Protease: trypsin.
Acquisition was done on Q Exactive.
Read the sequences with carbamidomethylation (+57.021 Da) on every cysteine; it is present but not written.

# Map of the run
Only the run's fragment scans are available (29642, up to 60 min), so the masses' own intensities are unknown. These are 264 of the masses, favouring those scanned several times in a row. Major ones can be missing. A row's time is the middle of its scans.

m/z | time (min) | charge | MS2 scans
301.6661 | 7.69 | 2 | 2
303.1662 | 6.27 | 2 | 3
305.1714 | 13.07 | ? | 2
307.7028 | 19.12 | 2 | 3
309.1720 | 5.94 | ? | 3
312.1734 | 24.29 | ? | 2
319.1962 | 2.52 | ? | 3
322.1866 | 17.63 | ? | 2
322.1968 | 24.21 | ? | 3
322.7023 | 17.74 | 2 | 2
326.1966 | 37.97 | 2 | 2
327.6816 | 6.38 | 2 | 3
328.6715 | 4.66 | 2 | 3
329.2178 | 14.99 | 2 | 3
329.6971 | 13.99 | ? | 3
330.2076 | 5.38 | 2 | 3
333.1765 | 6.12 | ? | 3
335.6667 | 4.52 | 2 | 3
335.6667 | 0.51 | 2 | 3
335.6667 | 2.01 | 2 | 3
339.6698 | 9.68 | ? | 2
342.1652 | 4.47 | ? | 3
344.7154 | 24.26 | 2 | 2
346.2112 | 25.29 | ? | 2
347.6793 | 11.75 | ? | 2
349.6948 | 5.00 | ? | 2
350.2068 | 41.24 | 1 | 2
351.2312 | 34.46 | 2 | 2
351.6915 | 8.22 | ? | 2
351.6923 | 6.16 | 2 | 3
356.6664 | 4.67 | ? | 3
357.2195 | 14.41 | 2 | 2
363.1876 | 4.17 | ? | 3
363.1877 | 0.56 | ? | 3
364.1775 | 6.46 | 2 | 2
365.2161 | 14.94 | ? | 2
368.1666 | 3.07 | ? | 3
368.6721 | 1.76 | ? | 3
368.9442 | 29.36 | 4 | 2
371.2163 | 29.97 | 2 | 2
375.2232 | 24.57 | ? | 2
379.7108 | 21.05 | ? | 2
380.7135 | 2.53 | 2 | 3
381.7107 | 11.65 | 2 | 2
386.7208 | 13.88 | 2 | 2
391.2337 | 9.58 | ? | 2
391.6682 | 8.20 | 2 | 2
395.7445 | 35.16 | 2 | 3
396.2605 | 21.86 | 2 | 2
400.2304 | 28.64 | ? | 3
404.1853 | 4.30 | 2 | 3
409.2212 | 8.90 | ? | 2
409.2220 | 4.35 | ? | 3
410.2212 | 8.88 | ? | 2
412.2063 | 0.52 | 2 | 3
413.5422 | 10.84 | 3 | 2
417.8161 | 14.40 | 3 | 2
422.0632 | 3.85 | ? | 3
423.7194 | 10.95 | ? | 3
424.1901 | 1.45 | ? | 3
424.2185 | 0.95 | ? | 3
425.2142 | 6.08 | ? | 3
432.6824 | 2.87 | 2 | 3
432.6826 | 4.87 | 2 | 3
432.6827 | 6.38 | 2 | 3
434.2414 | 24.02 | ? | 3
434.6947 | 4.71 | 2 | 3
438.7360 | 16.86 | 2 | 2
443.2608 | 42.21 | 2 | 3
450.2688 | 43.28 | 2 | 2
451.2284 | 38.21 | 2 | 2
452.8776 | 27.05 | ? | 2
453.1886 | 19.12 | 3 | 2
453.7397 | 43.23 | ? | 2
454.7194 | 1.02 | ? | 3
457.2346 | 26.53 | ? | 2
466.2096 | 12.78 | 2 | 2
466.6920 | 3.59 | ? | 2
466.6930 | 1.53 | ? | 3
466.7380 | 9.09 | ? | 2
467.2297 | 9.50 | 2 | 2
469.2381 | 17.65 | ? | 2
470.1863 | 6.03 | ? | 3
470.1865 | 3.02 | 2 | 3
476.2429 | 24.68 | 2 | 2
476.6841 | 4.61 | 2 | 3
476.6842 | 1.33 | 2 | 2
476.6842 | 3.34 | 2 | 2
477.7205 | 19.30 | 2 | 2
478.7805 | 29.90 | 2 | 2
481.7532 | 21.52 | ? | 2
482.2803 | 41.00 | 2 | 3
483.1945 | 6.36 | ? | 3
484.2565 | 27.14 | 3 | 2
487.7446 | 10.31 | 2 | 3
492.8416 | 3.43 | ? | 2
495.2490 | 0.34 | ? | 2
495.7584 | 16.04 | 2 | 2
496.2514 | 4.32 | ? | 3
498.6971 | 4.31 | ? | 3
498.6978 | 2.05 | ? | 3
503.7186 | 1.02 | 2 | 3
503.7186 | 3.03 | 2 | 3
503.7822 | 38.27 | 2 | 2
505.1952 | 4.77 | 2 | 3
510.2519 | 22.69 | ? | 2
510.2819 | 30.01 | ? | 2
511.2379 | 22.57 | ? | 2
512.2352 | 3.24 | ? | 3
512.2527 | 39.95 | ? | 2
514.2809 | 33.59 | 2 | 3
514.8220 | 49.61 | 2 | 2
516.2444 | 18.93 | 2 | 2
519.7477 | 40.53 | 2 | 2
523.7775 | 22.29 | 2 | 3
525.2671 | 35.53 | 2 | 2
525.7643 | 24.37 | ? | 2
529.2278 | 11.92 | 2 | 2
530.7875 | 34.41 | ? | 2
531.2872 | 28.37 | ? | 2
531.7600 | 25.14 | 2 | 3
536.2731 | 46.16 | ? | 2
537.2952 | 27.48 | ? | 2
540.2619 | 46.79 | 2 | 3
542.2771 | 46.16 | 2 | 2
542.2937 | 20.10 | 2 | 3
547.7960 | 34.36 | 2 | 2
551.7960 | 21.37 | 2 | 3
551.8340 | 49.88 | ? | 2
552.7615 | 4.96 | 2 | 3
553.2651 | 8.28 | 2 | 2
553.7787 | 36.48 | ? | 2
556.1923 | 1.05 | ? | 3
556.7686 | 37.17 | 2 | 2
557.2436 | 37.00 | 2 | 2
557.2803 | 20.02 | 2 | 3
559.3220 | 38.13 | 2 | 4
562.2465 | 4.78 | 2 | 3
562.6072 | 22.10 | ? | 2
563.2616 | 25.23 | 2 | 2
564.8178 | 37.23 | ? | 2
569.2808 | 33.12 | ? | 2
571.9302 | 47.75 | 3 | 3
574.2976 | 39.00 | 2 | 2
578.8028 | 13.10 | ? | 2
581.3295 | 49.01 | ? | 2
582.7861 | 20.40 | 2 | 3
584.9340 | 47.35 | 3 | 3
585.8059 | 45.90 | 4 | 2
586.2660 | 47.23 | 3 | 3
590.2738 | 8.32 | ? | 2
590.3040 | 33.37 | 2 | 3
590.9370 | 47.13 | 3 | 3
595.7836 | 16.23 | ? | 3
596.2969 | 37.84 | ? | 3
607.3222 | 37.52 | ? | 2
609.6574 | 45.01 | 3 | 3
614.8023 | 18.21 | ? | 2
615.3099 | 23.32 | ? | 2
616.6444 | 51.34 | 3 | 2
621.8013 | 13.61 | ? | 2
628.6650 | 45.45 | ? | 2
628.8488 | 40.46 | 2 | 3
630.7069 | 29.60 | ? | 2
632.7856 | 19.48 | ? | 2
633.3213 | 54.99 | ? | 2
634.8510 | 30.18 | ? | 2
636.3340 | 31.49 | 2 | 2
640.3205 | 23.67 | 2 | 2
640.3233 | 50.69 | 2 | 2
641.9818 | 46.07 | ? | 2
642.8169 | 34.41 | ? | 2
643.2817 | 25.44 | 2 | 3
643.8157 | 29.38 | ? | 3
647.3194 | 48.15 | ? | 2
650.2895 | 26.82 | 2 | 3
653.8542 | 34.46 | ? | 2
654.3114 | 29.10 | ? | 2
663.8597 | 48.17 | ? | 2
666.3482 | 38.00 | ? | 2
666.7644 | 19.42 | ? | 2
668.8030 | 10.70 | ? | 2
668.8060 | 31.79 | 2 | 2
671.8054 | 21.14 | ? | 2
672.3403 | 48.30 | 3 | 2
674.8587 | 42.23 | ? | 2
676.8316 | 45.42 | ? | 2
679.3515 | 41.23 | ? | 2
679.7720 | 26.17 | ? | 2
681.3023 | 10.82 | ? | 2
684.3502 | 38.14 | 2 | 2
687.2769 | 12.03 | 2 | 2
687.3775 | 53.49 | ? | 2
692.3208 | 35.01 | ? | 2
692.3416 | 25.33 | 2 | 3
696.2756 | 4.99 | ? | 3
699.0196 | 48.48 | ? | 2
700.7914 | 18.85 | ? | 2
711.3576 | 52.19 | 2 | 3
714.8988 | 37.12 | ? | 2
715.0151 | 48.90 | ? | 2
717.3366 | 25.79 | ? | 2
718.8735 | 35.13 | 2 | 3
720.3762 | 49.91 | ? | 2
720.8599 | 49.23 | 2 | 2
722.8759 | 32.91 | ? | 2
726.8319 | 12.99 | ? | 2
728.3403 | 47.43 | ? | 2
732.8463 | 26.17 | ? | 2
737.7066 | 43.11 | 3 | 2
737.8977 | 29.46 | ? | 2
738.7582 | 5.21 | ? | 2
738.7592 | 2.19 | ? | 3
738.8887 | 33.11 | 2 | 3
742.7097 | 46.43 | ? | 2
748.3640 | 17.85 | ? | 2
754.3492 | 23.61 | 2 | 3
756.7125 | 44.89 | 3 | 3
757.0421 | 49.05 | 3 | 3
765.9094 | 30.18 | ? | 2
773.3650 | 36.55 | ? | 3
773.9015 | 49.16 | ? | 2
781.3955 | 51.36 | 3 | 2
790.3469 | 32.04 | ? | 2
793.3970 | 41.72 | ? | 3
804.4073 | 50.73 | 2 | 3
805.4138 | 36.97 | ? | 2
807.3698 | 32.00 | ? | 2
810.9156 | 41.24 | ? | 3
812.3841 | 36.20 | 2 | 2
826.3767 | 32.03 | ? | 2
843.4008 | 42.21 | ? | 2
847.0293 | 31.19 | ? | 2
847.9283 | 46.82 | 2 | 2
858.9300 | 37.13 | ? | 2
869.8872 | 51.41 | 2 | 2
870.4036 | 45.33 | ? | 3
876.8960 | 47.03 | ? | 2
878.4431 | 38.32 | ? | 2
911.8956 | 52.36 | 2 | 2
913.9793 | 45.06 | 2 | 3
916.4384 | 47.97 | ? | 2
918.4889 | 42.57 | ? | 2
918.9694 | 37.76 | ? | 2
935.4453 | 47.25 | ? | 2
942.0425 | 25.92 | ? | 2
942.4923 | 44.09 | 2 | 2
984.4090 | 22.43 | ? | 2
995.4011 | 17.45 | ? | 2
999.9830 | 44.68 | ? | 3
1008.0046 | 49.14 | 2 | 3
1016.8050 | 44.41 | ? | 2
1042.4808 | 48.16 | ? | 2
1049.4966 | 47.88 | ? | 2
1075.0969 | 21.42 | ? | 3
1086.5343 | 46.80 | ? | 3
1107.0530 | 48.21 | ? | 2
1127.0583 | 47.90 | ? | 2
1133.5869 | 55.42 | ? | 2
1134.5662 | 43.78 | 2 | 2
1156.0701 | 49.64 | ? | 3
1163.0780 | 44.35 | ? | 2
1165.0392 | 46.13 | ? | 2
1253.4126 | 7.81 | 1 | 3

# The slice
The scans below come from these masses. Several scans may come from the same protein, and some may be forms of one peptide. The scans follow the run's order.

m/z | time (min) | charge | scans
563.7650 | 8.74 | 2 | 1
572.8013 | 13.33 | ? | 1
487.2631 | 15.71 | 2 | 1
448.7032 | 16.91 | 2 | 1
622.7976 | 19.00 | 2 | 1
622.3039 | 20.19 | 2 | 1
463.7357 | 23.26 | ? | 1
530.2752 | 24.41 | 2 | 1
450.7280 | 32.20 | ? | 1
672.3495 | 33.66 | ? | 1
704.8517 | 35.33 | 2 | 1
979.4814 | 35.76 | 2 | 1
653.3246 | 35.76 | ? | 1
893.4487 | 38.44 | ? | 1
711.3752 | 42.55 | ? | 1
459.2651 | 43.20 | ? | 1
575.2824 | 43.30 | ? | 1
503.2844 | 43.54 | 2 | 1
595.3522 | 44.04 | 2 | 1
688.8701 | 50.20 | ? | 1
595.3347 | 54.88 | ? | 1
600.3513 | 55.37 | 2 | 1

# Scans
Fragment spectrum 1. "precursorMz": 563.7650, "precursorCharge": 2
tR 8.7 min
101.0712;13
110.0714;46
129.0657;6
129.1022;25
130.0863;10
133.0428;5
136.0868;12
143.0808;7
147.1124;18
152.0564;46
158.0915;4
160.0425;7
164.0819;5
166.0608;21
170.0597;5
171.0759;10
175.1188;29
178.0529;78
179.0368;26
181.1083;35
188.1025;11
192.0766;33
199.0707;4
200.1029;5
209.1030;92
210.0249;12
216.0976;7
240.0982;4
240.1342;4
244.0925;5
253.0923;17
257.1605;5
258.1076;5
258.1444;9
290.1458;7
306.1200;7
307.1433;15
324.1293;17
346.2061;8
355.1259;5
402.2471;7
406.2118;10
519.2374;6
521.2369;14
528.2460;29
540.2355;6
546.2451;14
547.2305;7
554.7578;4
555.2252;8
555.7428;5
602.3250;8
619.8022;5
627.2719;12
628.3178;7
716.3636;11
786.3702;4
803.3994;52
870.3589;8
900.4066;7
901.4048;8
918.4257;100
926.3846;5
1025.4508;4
Marked peaks: 175.1188 [y1], 402.2471 [y3], 602.3250 [y5], 716.3636 [y6], 803.3994 [y7], 918.4257 [y8], 528.2460 [y9(2+)], 209.1030 [b2], 324.1293 [b3], 158.0915 [y1-NH3], 786.3702 [y7-NH3], 901.4048 [y8-NH3], 519.2374 [y9-H2O(2+)], 306.1200 [b3-H2O], 181.1083 [a2], 554.7578 [parent-H2O(2+)], 216.0976 [internal EN-CO], 244.0925 [internal EN], 253.0923 [internal HD], 110.0714 [immonium H]
Best hit: AHDSNAENLR (0.99)

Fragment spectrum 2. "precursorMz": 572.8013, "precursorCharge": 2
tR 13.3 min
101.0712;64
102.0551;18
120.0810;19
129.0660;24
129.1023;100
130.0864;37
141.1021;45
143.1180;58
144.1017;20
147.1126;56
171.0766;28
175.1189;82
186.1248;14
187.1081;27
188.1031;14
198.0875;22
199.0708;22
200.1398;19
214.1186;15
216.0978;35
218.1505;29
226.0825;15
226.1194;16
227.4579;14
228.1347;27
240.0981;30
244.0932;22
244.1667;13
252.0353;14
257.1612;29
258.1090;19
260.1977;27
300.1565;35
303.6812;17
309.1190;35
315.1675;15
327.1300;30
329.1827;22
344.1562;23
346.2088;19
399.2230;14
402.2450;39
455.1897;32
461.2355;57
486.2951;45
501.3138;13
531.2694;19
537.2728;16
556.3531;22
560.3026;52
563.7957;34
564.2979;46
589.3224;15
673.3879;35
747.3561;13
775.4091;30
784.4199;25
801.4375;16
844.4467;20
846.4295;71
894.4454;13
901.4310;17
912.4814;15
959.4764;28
Marked peaks: 147.1126 [y1], 218.1505 [y2], 346.2088 [y3], 461.2355 [y4], 560.3026 [y5], 673.3879 [y6], 216.0978 [b2], 344.1562 [b3], 129.1023 [y1-H2O], 130.0864 [y1-NH3], 200.1398 [y2-H2O], 329.1827 [y3-NH3], 784.4199 [y7-NH3], 912.4814 [y8-NH3], 198.0875 [b2-H2O], 199.0708 [b2-NH3], 327.1300 [b3-NH3], 455.1897 [b4-NH3], 101.0712 [a1], 188.1031 [a2], 563.7957 [parent-H2O(2+)], 564.2979 [parent-H2O(2+) 13C]
Best hit: QSQQLVDQAK (0.99)

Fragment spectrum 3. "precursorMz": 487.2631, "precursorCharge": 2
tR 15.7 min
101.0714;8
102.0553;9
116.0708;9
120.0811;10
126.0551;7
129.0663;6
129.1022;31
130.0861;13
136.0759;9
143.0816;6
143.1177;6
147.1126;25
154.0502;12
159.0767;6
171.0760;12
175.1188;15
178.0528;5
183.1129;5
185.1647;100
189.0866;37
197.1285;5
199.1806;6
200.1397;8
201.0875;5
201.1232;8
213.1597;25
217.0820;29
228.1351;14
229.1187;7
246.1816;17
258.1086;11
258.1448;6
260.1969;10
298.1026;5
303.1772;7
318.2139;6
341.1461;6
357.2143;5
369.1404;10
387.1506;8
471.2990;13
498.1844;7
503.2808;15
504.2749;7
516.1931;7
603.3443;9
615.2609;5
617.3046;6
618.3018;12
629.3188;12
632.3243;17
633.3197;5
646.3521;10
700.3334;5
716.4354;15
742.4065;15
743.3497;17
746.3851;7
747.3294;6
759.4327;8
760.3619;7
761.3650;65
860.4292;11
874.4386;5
Marked peaks: 147.1126 [y1], 246.1816 [y2], 503.2808 [y5], 632.3243 [y6], 761.3650 [y7], 860.4292 [y8], 213.1597 [b2], 129.1022 [y1-H2O], 130.0861 [y1-NH3], 357.2143 [y3-H2O], 743.3497 [y7-H2O], 185.1647 [a2], 258.1086 [internal EGA], 387.1506 [internal EEGA], 102.0553 [immonium E]
Best hit: LVEEGAEVK (0.98)

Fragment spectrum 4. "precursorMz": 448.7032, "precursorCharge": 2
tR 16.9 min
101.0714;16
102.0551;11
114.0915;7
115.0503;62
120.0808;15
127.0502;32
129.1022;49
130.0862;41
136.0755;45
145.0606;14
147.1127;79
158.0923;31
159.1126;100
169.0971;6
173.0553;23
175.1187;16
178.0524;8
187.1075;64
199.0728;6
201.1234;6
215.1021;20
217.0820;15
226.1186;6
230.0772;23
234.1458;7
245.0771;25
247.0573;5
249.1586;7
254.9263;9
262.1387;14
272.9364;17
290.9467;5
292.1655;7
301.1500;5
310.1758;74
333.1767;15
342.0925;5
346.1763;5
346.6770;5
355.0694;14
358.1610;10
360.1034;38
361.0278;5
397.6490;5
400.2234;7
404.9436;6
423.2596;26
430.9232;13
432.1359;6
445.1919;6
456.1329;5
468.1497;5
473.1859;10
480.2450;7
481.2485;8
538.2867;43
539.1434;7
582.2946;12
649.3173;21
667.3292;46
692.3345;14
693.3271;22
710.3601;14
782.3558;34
Marked peaks: 147.1127 [y1], 310.1758 [y2], 423.2596 [y3], 538.2867 [y4], 667.3292 [y5], 782.3558 [y6], 115.0503 [b2], 230.0772 [b3], 129.1022 [y1-H2O], 130.0862 [y1-NH3], 292.1655 [y2-H2O], 649.3173 [y5-H2O], 456.1329 [b5-H2O], 342.0925 [internal DED-H2O], 358.1610 [internal EDL], 360.1034 [internal DED], 473.1859 [internal DEDL], 102.0551 [immonium E], 136.0755 [immonium Y]
Best hit: GGDEDLYK (0.99)

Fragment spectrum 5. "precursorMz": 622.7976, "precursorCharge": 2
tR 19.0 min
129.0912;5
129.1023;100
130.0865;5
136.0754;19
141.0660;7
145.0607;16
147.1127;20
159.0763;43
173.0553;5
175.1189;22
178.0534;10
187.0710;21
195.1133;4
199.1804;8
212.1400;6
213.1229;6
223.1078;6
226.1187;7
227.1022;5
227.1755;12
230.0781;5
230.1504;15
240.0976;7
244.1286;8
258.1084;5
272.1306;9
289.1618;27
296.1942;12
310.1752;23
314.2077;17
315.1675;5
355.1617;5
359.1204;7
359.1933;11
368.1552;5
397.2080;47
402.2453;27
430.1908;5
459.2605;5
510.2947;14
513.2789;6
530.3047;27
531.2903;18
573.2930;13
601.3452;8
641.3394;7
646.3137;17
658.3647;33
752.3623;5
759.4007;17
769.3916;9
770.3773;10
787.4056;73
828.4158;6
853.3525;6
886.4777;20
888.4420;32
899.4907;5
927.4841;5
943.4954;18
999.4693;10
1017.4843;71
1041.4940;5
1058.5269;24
Marked peaks: 175.1189 [y1], 289.1618 [y2], 402.2453 [y3], 530.3047 [y4], 658.3647 [y5], 787.4056 [y6], 886.4777 [y7], 943.4954 [y8], 1058.5269 [y9], 187.0710 [b2], 359.1204 [b4], 513.2789 [y4-NH3], 641.3394 [y5-NH3], 769.3916 [y6-H2O], 770.3773 [y6-NH3], 1041.4940 [y9-NH3], 159.0763 [a2]
Best hit: DAN[Deamidated]GVEQQINR (0.99)

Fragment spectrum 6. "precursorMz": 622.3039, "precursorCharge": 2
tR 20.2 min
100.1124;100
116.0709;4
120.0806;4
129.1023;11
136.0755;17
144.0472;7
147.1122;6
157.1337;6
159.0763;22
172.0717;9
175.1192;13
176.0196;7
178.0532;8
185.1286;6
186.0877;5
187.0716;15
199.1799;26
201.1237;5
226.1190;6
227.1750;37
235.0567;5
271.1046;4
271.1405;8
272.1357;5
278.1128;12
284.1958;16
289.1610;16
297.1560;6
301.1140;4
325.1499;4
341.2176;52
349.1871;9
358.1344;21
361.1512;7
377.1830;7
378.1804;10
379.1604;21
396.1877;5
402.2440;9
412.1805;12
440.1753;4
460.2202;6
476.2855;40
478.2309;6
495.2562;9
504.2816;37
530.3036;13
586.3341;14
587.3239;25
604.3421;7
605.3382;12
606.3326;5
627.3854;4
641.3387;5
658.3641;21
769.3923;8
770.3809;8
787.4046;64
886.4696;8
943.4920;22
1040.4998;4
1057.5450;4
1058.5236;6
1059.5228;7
Relative to scan 5, this peptide measures about 0.99 Da lighter. The peaks in common include that scan's y1, y2, y3, y4, y5, y6, y7 and y8. Shifted by that mass: that scan's b4 to 358.1344, y9 to 1057.5450.
Marked peaks: 175.1192 [y1], 289.1610 [y2], 402.2440 [y3], 530.3036 [y4], 658.3641 [y5], 787.4046 [y6], 886.4696 [y7], 943.4920 [y8], 1057.5450 [y9], 187.0716 [b2], 301.1140 [b3], 358.1344 [b4], 272.1357 [y2-NH3], 641.3387 [y5-NH3], 769.3923 [y6-H2O], 770.3809 [y6-NH3], 1040.4998 [y9-NH3], 440.1753 [b5-NH3], 159.0763 [a2], 271.1405 [internal NGV]
Best hit: DANGVEQQINR (0.99)

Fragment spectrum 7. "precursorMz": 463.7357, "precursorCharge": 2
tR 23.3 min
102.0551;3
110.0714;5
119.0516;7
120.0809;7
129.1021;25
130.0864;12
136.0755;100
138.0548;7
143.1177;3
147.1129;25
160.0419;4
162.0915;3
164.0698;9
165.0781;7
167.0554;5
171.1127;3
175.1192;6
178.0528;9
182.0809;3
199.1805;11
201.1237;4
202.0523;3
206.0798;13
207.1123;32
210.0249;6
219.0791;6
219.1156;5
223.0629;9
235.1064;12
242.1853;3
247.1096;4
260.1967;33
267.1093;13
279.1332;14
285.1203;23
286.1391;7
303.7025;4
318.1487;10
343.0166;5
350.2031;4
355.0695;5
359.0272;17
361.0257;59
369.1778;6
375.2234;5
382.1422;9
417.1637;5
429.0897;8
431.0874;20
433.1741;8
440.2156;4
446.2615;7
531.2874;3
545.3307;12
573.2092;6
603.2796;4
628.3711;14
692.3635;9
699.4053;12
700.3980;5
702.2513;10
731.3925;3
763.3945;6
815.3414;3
Marked peaks: 147.1129 [y1], 260.1967 [y2], 375.2234 [y3], 446.2615 [y4], 545.3307 [y5], 692.3635 [y6], 763.3945 [y7], 235.1064 [b2], 382.1422 [b3], 129.1021 [y1-H2O], 130.0864 [y1-NH3], 242.1853 [y2-H2O], 699.4053 [y7-CH4SO], 603.2796 [b6-CH4SO], 207.1123 [a2], 286.1391 [internal VAD], 318.1487 [internal AM[Oxidation]V], 433.1741 [internal M[Oxidation]VAD], 136.0755 [immonium Y]
Best hit: YAM[Oxidation]VADIK (0.99)

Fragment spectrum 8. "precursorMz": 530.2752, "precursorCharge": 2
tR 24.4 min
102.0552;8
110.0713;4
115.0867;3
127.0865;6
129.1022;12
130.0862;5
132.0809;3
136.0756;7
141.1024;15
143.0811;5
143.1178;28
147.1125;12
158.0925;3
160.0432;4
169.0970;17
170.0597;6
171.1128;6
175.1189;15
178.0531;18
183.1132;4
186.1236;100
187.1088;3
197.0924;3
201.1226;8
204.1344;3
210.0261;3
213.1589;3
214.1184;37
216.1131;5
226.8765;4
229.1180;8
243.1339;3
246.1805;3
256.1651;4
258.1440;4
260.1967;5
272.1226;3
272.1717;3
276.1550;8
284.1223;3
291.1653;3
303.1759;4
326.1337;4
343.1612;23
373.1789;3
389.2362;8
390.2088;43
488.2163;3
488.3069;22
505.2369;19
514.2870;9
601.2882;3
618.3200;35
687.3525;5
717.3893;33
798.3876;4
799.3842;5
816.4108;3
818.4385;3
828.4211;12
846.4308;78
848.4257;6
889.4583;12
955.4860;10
Marked peaks: 175.1189 [y1], 303.1759 [y3], 390.2088 [y4], 505.2369 [y5], 618.3200 [y6], 717.3893 [y7], 846.4308 [y8], 214.1184 [b2], 343.1612 [b3], 158.0925 [y1-NH3], 373.1789 [y4-NH3], 601.2882 [y6-NH3], 828.4211 [y8-H2O], 197.0924 [b2-NH3], 326.1337 [b3-NH3], 186.1236 [a2], 201.1226 [internal VE-CO], 213.1589 [internal VL], 229.1180 [internal VE], 102.0552 [immonium E]
Best hit: NVEVLDSGAR (0.99)

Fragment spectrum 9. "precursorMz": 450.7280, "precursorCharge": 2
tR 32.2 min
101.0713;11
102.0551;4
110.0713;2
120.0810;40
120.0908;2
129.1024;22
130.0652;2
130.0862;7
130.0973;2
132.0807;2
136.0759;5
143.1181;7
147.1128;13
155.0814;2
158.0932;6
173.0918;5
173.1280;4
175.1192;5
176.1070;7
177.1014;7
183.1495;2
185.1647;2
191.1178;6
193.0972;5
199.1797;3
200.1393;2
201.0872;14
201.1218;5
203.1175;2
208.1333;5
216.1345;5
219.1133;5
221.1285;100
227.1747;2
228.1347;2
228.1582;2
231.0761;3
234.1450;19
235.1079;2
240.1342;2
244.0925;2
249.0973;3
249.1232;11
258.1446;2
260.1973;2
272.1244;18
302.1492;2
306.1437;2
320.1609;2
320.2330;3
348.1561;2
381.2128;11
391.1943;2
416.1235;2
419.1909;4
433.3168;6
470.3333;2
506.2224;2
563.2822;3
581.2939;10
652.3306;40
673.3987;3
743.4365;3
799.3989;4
Marked peaks: 147.1128 [y1], 234.1450 [y2], 381.2128 [y3], 581.2939 [y5], 652.3306 [y6], 799.3989 [y7], 249.1232 [b2], 320.1609 [b3], 129.1024 [y1-H2O], 130.0862 [y1-NH3], 216.1345 [y2-H2O], 563.2822 [y5-H2O], 391.1943 [y7-H2O(2+)], 302.1492 [b3-H2O], 221.1285 [a2], 173.0918 [internal AE-CO], 191.1178 [internal FA-CO], 201.0872 [internal AE], 219.1133 [internal FA], 235.1079 [internal FS], 272.1244 [internal AEA], 306.1437 [internal AFS], 348.1561 [internal FAE], 419.1909 [internal FAEA], 102.0551 [immonium E], 120.0810 [immonium F]
Best hit: TFAEAFSK (0.99)

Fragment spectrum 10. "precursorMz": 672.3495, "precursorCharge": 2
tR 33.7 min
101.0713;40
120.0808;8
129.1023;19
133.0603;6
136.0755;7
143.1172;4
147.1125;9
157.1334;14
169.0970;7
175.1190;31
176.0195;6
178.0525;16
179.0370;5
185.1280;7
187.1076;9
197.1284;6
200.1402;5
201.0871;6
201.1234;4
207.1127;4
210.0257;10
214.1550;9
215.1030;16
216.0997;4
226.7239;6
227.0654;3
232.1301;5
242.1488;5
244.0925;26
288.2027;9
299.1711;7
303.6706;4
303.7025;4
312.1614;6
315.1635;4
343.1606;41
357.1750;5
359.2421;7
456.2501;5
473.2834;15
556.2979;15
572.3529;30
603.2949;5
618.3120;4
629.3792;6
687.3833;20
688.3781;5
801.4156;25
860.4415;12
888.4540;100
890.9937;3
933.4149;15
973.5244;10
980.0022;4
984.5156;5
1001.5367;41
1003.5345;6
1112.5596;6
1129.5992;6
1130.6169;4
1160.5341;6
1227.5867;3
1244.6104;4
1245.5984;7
Marked peaks: 175.1190 [y1], 288.2027 [y2], 359.2421 [y3], 473.2834 [y4], 572.3529 [y5], 687.3833 [y6], 801.4156 [y7], 888.4540 [y8], 1001.5367 [y9], 1129.5992 [y10], 1244.6104 [y11], 215.1030 [b2], 343.1606 [b3], 456.2501 [b4], 984.5156 [y9-NH3], 1112.5596 [y10-NH3], 556.2979 [y10-H2O(2+)], 1227.5867 [y11-NH3], 187.1076 [a2], 315.1635 [a3], 157.1334 [internal AI-CO], 185.1280 [internal AI], 201.1234 [internal LS], 214.1550 [internal QL-CO], 216.0997 [internal DQ-CO], 242.1488 [internal QL], 244.0925 [internal DQ], 299.1711 [internal NAI], 357.1750 [internal DQL], 101.0713 [immonium Q]
Best hit: VDQLSNDVNAIR (0.99)

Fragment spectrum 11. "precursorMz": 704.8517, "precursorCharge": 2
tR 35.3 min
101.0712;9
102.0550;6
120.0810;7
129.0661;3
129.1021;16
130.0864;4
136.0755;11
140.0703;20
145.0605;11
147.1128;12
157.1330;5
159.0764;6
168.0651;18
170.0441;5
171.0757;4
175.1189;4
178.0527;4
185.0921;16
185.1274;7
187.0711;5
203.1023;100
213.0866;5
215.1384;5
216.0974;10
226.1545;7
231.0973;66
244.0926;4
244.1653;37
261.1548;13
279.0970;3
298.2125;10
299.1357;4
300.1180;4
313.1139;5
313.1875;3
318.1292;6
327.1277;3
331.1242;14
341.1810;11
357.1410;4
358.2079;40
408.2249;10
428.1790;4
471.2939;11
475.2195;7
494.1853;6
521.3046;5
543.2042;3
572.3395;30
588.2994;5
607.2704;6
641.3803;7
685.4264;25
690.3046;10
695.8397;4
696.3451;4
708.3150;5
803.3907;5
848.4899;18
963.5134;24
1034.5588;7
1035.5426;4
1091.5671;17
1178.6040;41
Marked peaks: 147.1128 [y1], 244.1653 [y2], 358.2079 [y3], 471.2939 [y4], 572.3395 [y5], 685.4264 [y6], 848.4899 [y7], 963.5134 [y8], 1034.5588 [y9], 1091.5671 [y10], 1178.6040 [y11], 231.0973 [b2], 318.1292 [b3], 129.1021 [y1-H2O], 130.0864 [y1-NH3], 226.1545 [y2-H2O], 341.1810 [y3-NH3], 213.0866 [b2-H2O], 300.1180 [b3-H2O], 357.1410 [b4-H2O], 428.1790 [b5-H2O], 543.2042 [b6-H2O], 203.1023 [a2], 695.8397 [parent-H2O(2+)], 101.0712 [internal GA-CO], 129.0661 [internal GA], 145.0605 [internal SG], 159.0764 [internal AN[Deamidated]-CO], 187.0711 [internal AN[Deamidated]], 215.1384 [internal LT], 216.0974 [internal SGA], 244.0926 [internal GAN[Deamidated]], 279.0970 [internal N[Deamidated]Y], 331.1242 [internal SGAN[Deamidated]], 102.0550 [immonium E], 136.0755 [immonium Y], 696.3451 [parent-H2O(2+) 13C]
Best hit: TESGAN[Deamidated]YLTINPK (0.99)

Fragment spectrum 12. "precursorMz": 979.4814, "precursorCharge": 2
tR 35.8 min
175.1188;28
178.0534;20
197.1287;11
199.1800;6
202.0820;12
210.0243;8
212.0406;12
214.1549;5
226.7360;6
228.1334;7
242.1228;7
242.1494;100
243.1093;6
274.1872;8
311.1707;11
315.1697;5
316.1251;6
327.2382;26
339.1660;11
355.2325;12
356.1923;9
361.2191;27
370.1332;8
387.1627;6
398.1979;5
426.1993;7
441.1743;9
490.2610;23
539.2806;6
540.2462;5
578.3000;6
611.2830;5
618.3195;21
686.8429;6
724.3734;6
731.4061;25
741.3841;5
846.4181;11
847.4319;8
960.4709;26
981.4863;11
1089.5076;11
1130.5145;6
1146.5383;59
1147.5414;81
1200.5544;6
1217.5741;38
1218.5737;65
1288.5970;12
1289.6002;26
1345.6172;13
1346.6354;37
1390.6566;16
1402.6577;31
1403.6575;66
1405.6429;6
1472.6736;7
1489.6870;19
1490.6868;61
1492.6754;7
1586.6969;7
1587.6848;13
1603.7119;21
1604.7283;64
Marked peaks: 175.1188 [y1], 274.1872 [y2], 361.2191 [y3], 490.2610 [y4], 618.3195 [y5], 731.4061 [y6], 960.4709 [y8], 1089.5076 [y9], 1146.5383 [y10], 1217.5741 [y11], 1288.5970 [y12], 1345.6172 [y13], 1402.6577 [y14], 1489.6870 [y15], 1603.7119 [y16], 242.1494 [b3], 355.2325 [b4], 741.3841 [b9], 1200.5544 [y11-NH3], 1472.6736 [y15-NH3], 1586.6969 [y16-NH3], 539.2806 [b6-NH3], 214.1549 [a3], 327.2382 [a4], 202.0820 [internal NS], 228.1334 [internal IN], 316.1251 [internal NSGG], 1147.5414 [y10 13C]
Best hit: AGLINSGGAAGENDLQESVR (0.99)

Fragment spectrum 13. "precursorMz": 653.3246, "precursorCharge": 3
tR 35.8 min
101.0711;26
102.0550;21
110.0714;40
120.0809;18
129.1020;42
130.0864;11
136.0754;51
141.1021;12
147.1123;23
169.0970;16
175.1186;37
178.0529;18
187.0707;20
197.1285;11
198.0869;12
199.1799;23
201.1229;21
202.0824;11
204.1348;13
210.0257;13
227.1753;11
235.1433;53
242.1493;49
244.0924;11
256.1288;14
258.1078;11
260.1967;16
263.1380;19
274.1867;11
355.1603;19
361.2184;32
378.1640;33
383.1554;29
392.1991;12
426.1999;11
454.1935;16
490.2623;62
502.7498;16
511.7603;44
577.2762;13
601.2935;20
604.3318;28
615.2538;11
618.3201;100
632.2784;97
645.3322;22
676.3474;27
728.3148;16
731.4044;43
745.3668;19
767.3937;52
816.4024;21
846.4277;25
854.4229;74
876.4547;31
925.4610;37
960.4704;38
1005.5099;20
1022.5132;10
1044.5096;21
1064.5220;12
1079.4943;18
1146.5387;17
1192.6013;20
Same neutral mass as scan 12, in a different charge state and at about the same time. Shared peaks include that scan's y1, y2, y3, y4, y5, y6, y8 and y10.
Marked peaks: 175.1186 [y1], 274.1867 [y2], 361.2184 [y3], 490.2623 [y4], 618.3201 [y5], 731.4044 [y6], 846.4277 [y7], 960.4704 [y8], 1146.5387 [y10], 242.1493 [b3], 601.2935 [y5-NH3], 101.0711 [a2], 202.0824 [internal SGG], 258.1078 [internal AGE], 102.0550 [immonium E]
Best hit: AGLINSGGAAGENDLQESVR (0.99)

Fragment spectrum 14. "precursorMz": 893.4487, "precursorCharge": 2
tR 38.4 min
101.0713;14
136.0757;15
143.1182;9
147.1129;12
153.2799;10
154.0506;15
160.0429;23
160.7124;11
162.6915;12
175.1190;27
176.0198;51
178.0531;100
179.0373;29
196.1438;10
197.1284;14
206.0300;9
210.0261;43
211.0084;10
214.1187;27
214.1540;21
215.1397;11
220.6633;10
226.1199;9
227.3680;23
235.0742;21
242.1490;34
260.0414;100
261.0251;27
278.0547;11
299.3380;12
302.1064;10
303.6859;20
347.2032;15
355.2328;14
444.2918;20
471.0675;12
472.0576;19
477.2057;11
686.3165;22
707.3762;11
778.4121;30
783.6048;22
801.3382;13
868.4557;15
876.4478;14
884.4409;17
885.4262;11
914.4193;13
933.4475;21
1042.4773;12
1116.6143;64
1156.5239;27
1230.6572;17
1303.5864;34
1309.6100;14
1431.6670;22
Marked peaks: 175.1190 [y1], 347.2032 [y3], 686.3165 [y6], 801.3382 [y7], 914.4193 [y8], 1042.4773 [y9], 1156.5239 [y10], 1303.5864 [y11], 1431.6670 [y12], 242.1490 [b2], 355.2328 [b3], 101.0713 [a1], 214.1540 [a2], 884.4409 [parent-H2O(2+)]
Best hit: QLIQFNQLDSHDTAR (0.99)

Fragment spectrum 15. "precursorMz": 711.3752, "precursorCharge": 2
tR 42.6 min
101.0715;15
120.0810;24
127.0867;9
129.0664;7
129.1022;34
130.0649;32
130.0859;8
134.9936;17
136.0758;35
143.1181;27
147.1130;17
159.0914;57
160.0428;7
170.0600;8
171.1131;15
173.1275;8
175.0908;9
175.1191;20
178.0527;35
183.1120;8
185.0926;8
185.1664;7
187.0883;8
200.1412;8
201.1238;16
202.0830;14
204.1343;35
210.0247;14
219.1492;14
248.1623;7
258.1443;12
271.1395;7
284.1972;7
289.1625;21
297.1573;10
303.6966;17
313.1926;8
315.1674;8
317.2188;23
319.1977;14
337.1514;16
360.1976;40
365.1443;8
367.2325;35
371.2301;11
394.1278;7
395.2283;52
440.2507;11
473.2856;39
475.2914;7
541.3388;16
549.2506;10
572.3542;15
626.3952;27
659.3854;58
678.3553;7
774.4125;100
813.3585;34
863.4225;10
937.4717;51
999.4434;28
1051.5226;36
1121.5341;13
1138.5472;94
Marked peaks: 175.1191 [y1], 289.1625 [y3], 360.1976 [y4], 473.2856 [y5], 572.3542 [y6], 659.3854 [y7], 774.4125 [y8], 937.4717 [y9], 1051.5226 [y10], 1138.5472 [y11], 171.1131 [b2], 284.1972 [b3], 371.2301 [b4], 1121.5341 [y11-NH3], 143.1181 [a2], 101.0715 [internal AG-CO], 129.0664 [internal AG], 173.1275 [internal IS-CO], 183.1120 [internal IS-H2O], 201.1238 [internal IS], 202.0830 [internal SN], 258.1443 [internal GIS], 297.1573 [internal ISN-H2O], 315.1674 [internal ISN], 365.1443 [internal SNY], 136.0758 [immonium Y]
Best hit: LGISNYDSVIAGGR (0.99)

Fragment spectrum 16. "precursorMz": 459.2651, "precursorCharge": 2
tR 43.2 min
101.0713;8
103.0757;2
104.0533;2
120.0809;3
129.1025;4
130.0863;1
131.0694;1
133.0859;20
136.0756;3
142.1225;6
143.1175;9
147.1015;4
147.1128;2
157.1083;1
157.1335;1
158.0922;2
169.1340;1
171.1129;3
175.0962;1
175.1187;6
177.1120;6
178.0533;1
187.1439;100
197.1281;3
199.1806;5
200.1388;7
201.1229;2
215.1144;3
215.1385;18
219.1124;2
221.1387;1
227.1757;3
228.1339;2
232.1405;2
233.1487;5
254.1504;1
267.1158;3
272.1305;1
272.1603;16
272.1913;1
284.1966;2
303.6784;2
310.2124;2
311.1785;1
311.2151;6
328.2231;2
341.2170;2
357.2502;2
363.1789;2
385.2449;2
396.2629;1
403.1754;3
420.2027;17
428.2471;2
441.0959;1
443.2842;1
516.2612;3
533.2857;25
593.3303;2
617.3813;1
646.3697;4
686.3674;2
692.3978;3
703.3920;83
Marked peaks: 175.1187 [y1], 232.1405 [y2], 363.1789 [y3], 420.2027 [y4], 533.2857 [y5], 646.3697 [y6], 703.3920 [y7], 215.1385 [b2], 272.1603 [b3], 385.2449 [b4], 157.1083 [y1-H2O], 158.0922 [y1-NH3], 215.1144 [y2-NH3], 403.1754 [y4-NH3], 516.2612 [y5-NH3], 686.3674 [y7-NH3], 197.1281 [b2-H2O], 254.1504 [b3-H2O], 187.1439 [a2], 357.2502 [a4], 143.1175 [internal IG-CO], 171.1129 [internal IG], 199.1806 [internal IL-CO], 227.1757 [internal IL], 284.1966 [internal IGI], 341.2170 [internal GILG], 104.0533 [immonium M]
Best hit: TIGILGMGR (0.99)

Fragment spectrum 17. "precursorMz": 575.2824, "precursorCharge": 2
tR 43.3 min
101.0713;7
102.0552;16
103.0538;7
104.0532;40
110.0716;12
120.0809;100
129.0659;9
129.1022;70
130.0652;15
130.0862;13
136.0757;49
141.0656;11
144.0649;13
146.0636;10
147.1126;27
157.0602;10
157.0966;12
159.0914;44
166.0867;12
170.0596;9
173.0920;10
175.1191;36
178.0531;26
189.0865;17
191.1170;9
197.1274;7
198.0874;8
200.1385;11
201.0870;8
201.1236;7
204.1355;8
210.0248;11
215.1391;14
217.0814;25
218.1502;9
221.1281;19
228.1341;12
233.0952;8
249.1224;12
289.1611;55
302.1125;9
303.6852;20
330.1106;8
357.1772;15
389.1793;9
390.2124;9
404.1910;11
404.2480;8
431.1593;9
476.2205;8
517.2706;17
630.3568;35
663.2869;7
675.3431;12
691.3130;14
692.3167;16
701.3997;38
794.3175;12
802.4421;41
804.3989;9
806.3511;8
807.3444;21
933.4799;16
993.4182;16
Marked peaks: 175.1191 [y1], 289.1611 [y2], 404.1910 [y3], 517.2706 [y4], 630.3568 [y5], 701.3997 [y6], 802.4421 [y7], 933.4799 [y8], 217.0814 [b2], 330.1106 [b3-H2O], 431.1593 [b4-H2O], 189.0865 [a2], 104.0532 [immonium M]
Best hit: DTMTALLDNR (0.99)

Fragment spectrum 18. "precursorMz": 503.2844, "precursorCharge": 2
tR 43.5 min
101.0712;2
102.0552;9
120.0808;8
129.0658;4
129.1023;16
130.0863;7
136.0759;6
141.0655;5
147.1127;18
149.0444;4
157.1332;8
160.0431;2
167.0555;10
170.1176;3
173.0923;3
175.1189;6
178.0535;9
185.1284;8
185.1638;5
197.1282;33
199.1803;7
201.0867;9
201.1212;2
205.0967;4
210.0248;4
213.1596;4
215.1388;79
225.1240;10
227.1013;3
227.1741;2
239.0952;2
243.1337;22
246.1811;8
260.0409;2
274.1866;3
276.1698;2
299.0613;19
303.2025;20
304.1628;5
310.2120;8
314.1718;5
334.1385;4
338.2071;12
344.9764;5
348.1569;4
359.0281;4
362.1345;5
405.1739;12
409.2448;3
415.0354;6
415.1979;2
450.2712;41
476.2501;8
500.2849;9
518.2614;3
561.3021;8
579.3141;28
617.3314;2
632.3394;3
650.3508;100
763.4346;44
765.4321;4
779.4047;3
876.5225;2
Marked peaks: 147.1127 [y1], 246.1811 [y2], 303.2025 [y3], 450.2712 [y4], 579.3141 [y5], 650.3508 [y6], 763.4346 [y7], 876.5225 [y8], 243.1337 [b2], 129.1023 [y1-H2O], 130.0863 [y1-NH3], 561.3021 [y5-H2O], 632.3394 [y6-H2O], 225.1240 [b2-H2O], 338.2071 [b3-H2O], 409.2448 [b4-H2O], 102.0552 [a1], 215.1388 [a2], 157.1332 [internal IA-CO], 173.0923 [internal AE-CO], 185.1284 [internal IA], 199.1803 [internal LI-CO], 201.0867 [internal AE], 205.0967 [internal FG], 227.1741 [internal LI], 304.1628 [internal FGV], 314.1718 [internal IAE], 334.1385 [internal EFG], 348.1569 [internal AEF], 405.1739 [internal AEFG], 120.0808 [immonium F]
Best hit: ELIAEFGVK (0.99)

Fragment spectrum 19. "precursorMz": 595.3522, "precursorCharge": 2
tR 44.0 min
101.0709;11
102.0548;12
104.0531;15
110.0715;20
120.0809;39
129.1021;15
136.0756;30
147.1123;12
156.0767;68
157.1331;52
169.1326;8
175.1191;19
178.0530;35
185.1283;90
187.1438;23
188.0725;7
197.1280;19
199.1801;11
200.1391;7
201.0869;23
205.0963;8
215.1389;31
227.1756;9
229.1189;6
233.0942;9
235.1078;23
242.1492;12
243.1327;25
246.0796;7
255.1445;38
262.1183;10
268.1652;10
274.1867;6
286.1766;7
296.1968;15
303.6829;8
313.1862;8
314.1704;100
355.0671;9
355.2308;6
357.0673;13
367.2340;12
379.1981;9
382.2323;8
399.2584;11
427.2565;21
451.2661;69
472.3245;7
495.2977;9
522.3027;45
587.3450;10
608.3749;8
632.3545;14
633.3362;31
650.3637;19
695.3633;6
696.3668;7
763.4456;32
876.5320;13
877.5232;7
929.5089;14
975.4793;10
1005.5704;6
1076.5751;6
Marked peaks: 156.0767 [y1], 255.1445 [y2], 451.2661 [y4], 522.3027 [y5], 650.3637 [y6], 763.4456 [y7], 876.5320 [y8], 1005.5704 [y9], 185.1283 [b2], 314.1704 [b3], 427.2565 [b4], 633.3362 [y6-NH3], 157.1331 [a2], 286.1766 [a3], 399.2584 [a4], 169.1326 [internal PV-CO], 197.1280 [internal PV], 199.1801 [internal LL-CO], 201.0869 [internal AE], 215.1389 [internal EL-CO], 227.1756 [internal LL], 242.1492 [internal LQ], 243.1327 [internal EL], 268.1652 [internal APV], 296.1968 [internal PVV], 313.1862 [internal LQA], 355.2308 [internal LLQ], 367.2340 [internal APVV], 101.0709 [immonium Q], 102.0548 [immonium E], 110.0715 [immonium H]
Best hit: LAELLQAPVVH (0.99)

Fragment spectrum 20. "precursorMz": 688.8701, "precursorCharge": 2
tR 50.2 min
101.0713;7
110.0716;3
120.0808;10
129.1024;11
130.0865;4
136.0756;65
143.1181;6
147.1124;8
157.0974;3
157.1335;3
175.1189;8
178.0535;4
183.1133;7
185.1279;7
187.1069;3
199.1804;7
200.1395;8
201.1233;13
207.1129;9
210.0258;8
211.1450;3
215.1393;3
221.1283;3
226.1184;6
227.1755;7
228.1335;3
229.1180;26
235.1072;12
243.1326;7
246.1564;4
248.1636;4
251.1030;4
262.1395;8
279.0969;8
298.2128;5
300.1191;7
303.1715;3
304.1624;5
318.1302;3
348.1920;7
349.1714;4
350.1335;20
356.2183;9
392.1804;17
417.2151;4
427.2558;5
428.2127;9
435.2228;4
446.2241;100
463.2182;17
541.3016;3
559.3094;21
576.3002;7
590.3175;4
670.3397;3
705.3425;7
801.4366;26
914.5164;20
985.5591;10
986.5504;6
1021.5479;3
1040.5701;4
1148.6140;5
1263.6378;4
Marked peaks: 147.1124 [y1], 262.1395 [y2], 349.1714 [y3], 446.2241 [y4], 559.3094 [y5], 801.4366 [y7], 914.5164 [y8], 985.5591 [y9], 1148.6140 [y10], 1263.6378 [y11], 229.1180 [b2], 392.1804 [b3], 463.2182 [b4], 576.3002 [b5], 129.1024 [y1-H2O], 130.0865 [y1-NH3], 428.2127 [y4-H2O], 541.3016 [y5-H2O], 670.3397 [y6-H2O], 201.1233 [a2], 435.2228 [a4], 157.1335 [internal AL-CO], 185.1279 [internal AL], 199.1804 [internal LL-CO], 207.1129 [internal YA-CO], 211.1450 [internal IP], 215.1393 [internal LE-CO], 227.1755 [internal LL], 235.1072 [internal YA], 243.1326 [internal LE], 251.1030 [internal DY-CO], 279.0969 [internal DY], 298.2128 [internal ALL], 300.1191 [internal PSD], 348.1920 [internal YAL], 350.1335 [internal DYA], 356.2183 [internal LLE], 427.2558 [internal ALLE], 136.0756 [immonium Y]
Best hit: IDYALLEIPSDK (0.99)

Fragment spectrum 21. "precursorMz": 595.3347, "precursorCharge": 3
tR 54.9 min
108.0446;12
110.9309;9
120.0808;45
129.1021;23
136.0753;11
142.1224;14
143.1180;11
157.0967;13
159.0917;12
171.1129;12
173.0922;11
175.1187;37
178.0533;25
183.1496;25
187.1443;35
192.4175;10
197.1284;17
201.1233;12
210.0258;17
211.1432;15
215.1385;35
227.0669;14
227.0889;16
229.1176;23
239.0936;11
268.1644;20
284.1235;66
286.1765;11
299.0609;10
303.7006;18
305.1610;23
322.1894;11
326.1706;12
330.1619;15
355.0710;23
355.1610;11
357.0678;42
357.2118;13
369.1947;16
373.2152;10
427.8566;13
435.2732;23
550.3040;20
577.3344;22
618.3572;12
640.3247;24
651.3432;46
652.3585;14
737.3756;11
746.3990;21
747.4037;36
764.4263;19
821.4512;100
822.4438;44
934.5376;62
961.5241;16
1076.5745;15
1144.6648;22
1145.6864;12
Marked peaks: 175.1187 [y1], 322.1894 [y2], 435.2732 [y3], 550.3040 [y4], 651.3432 [y5], 326.1706 [y5(2+)], 764.4263 [y6], 821.4512 [y7], 934.5376 [y8], 1144.6648 [y10], 215.1385 [b2], 286.1765 [b3], 357.2118 [b4], 640.3247 [b7], 737.3756 [b8], 305.1610 [y2-NH3], 747.4037 [y6-NH3], 197.1284 [b2-H2O], 268.1644 [b3-H2O], 187.1443 [a2], 143.1180 [internal LG-CO], 171.1129 [internal LG], 173.0922 [internal TA], 183.1496 [internal PI-CO], 201.1233 [internal DI-CO], 211.1432 [internal PI], 229.1176 [internal DI], 284.1235 [internal PAD], 355.1610 [internal APAD], 120.0808 [immonium F]
Best hit: ITAAPADPILGLTDIFR (0.99)

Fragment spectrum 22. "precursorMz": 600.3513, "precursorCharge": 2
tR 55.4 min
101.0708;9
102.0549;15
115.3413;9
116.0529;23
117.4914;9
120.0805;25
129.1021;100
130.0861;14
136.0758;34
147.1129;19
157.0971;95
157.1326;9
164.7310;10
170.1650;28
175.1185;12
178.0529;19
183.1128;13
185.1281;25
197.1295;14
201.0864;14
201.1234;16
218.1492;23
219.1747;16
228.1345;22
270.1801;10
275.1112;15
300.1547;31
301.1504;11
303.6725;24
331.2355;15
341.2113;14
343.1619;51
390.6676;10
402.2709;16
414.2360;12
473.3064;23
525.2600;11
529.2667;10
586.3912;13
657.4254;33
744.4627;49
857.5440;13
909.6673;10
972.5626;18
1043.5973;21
Marked peaks: 147.1129 [y1], 218.1492 [y2], 331.2355 [y3], 402.2709 [y4], 473.3064 [y5], 586.3912 [y6], 657.4254 [y7], 744.4627 [y8], 857.5440 [y9], 972.5626 [y10], 1043.5973 [y11], 157.0971 [b1], 228.1345 [b2], 343.1619 [b3], 130.0861 [y1-NH3], 201.1234 [y2-NH3], 525.2600 [b5-H2O], 129.1021 [a1], 157.1326 [internal AI-CO], 185.1281 [internal AI], 300.1547 [internal ADL]
Best hit: [Carbamyl]-LADLSAIAAIAK (0.90)

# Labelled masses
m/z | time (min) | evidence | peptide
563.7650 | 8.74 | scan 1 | AHDSNAENLR
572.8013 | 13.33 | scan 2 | QSQQLVDQAK
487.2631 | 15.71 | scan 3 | LVEEGAEVK
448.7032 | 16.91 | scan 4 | GGDEDLYK
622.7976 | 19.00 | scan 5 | DAN[Deamidated]GVEQQINR
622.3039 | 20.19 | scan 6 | DANGVEQQINR
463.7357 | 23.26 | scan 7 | YAM[Oxidation]VADIK
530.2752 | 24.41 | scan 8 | NVEVLDSGAR
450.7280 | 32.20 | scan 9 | TFAEAFSK
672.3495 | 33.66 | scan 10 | VDQLSNDVNAIR
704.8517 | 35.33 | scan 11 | TESGAN[Deamidated]YLTINPK
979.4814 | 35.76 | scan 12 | AGLINSGGAAGENDLQESVR
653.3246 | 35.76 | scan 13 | AGLINSGGAAGENDLQESVR
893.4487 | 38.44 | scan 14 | QLIQFNQLDSHDTAR
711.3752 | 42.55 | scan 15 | LGISNYDSVIAGGR
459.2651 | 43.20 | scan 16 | TIGILGMGR
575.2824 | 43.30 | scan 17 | DTMTALLDNR
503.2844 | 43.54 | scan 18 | ELIAEFGVK
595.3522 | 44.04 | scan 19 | LAELLQAPVVH
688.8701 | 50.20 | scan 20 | IDYALLEIPSDK
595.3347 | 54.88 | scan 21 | ITAAPADPILGLTDIFR
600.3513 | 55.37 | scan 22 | [Carbamyl]-LADLSAIAAIAK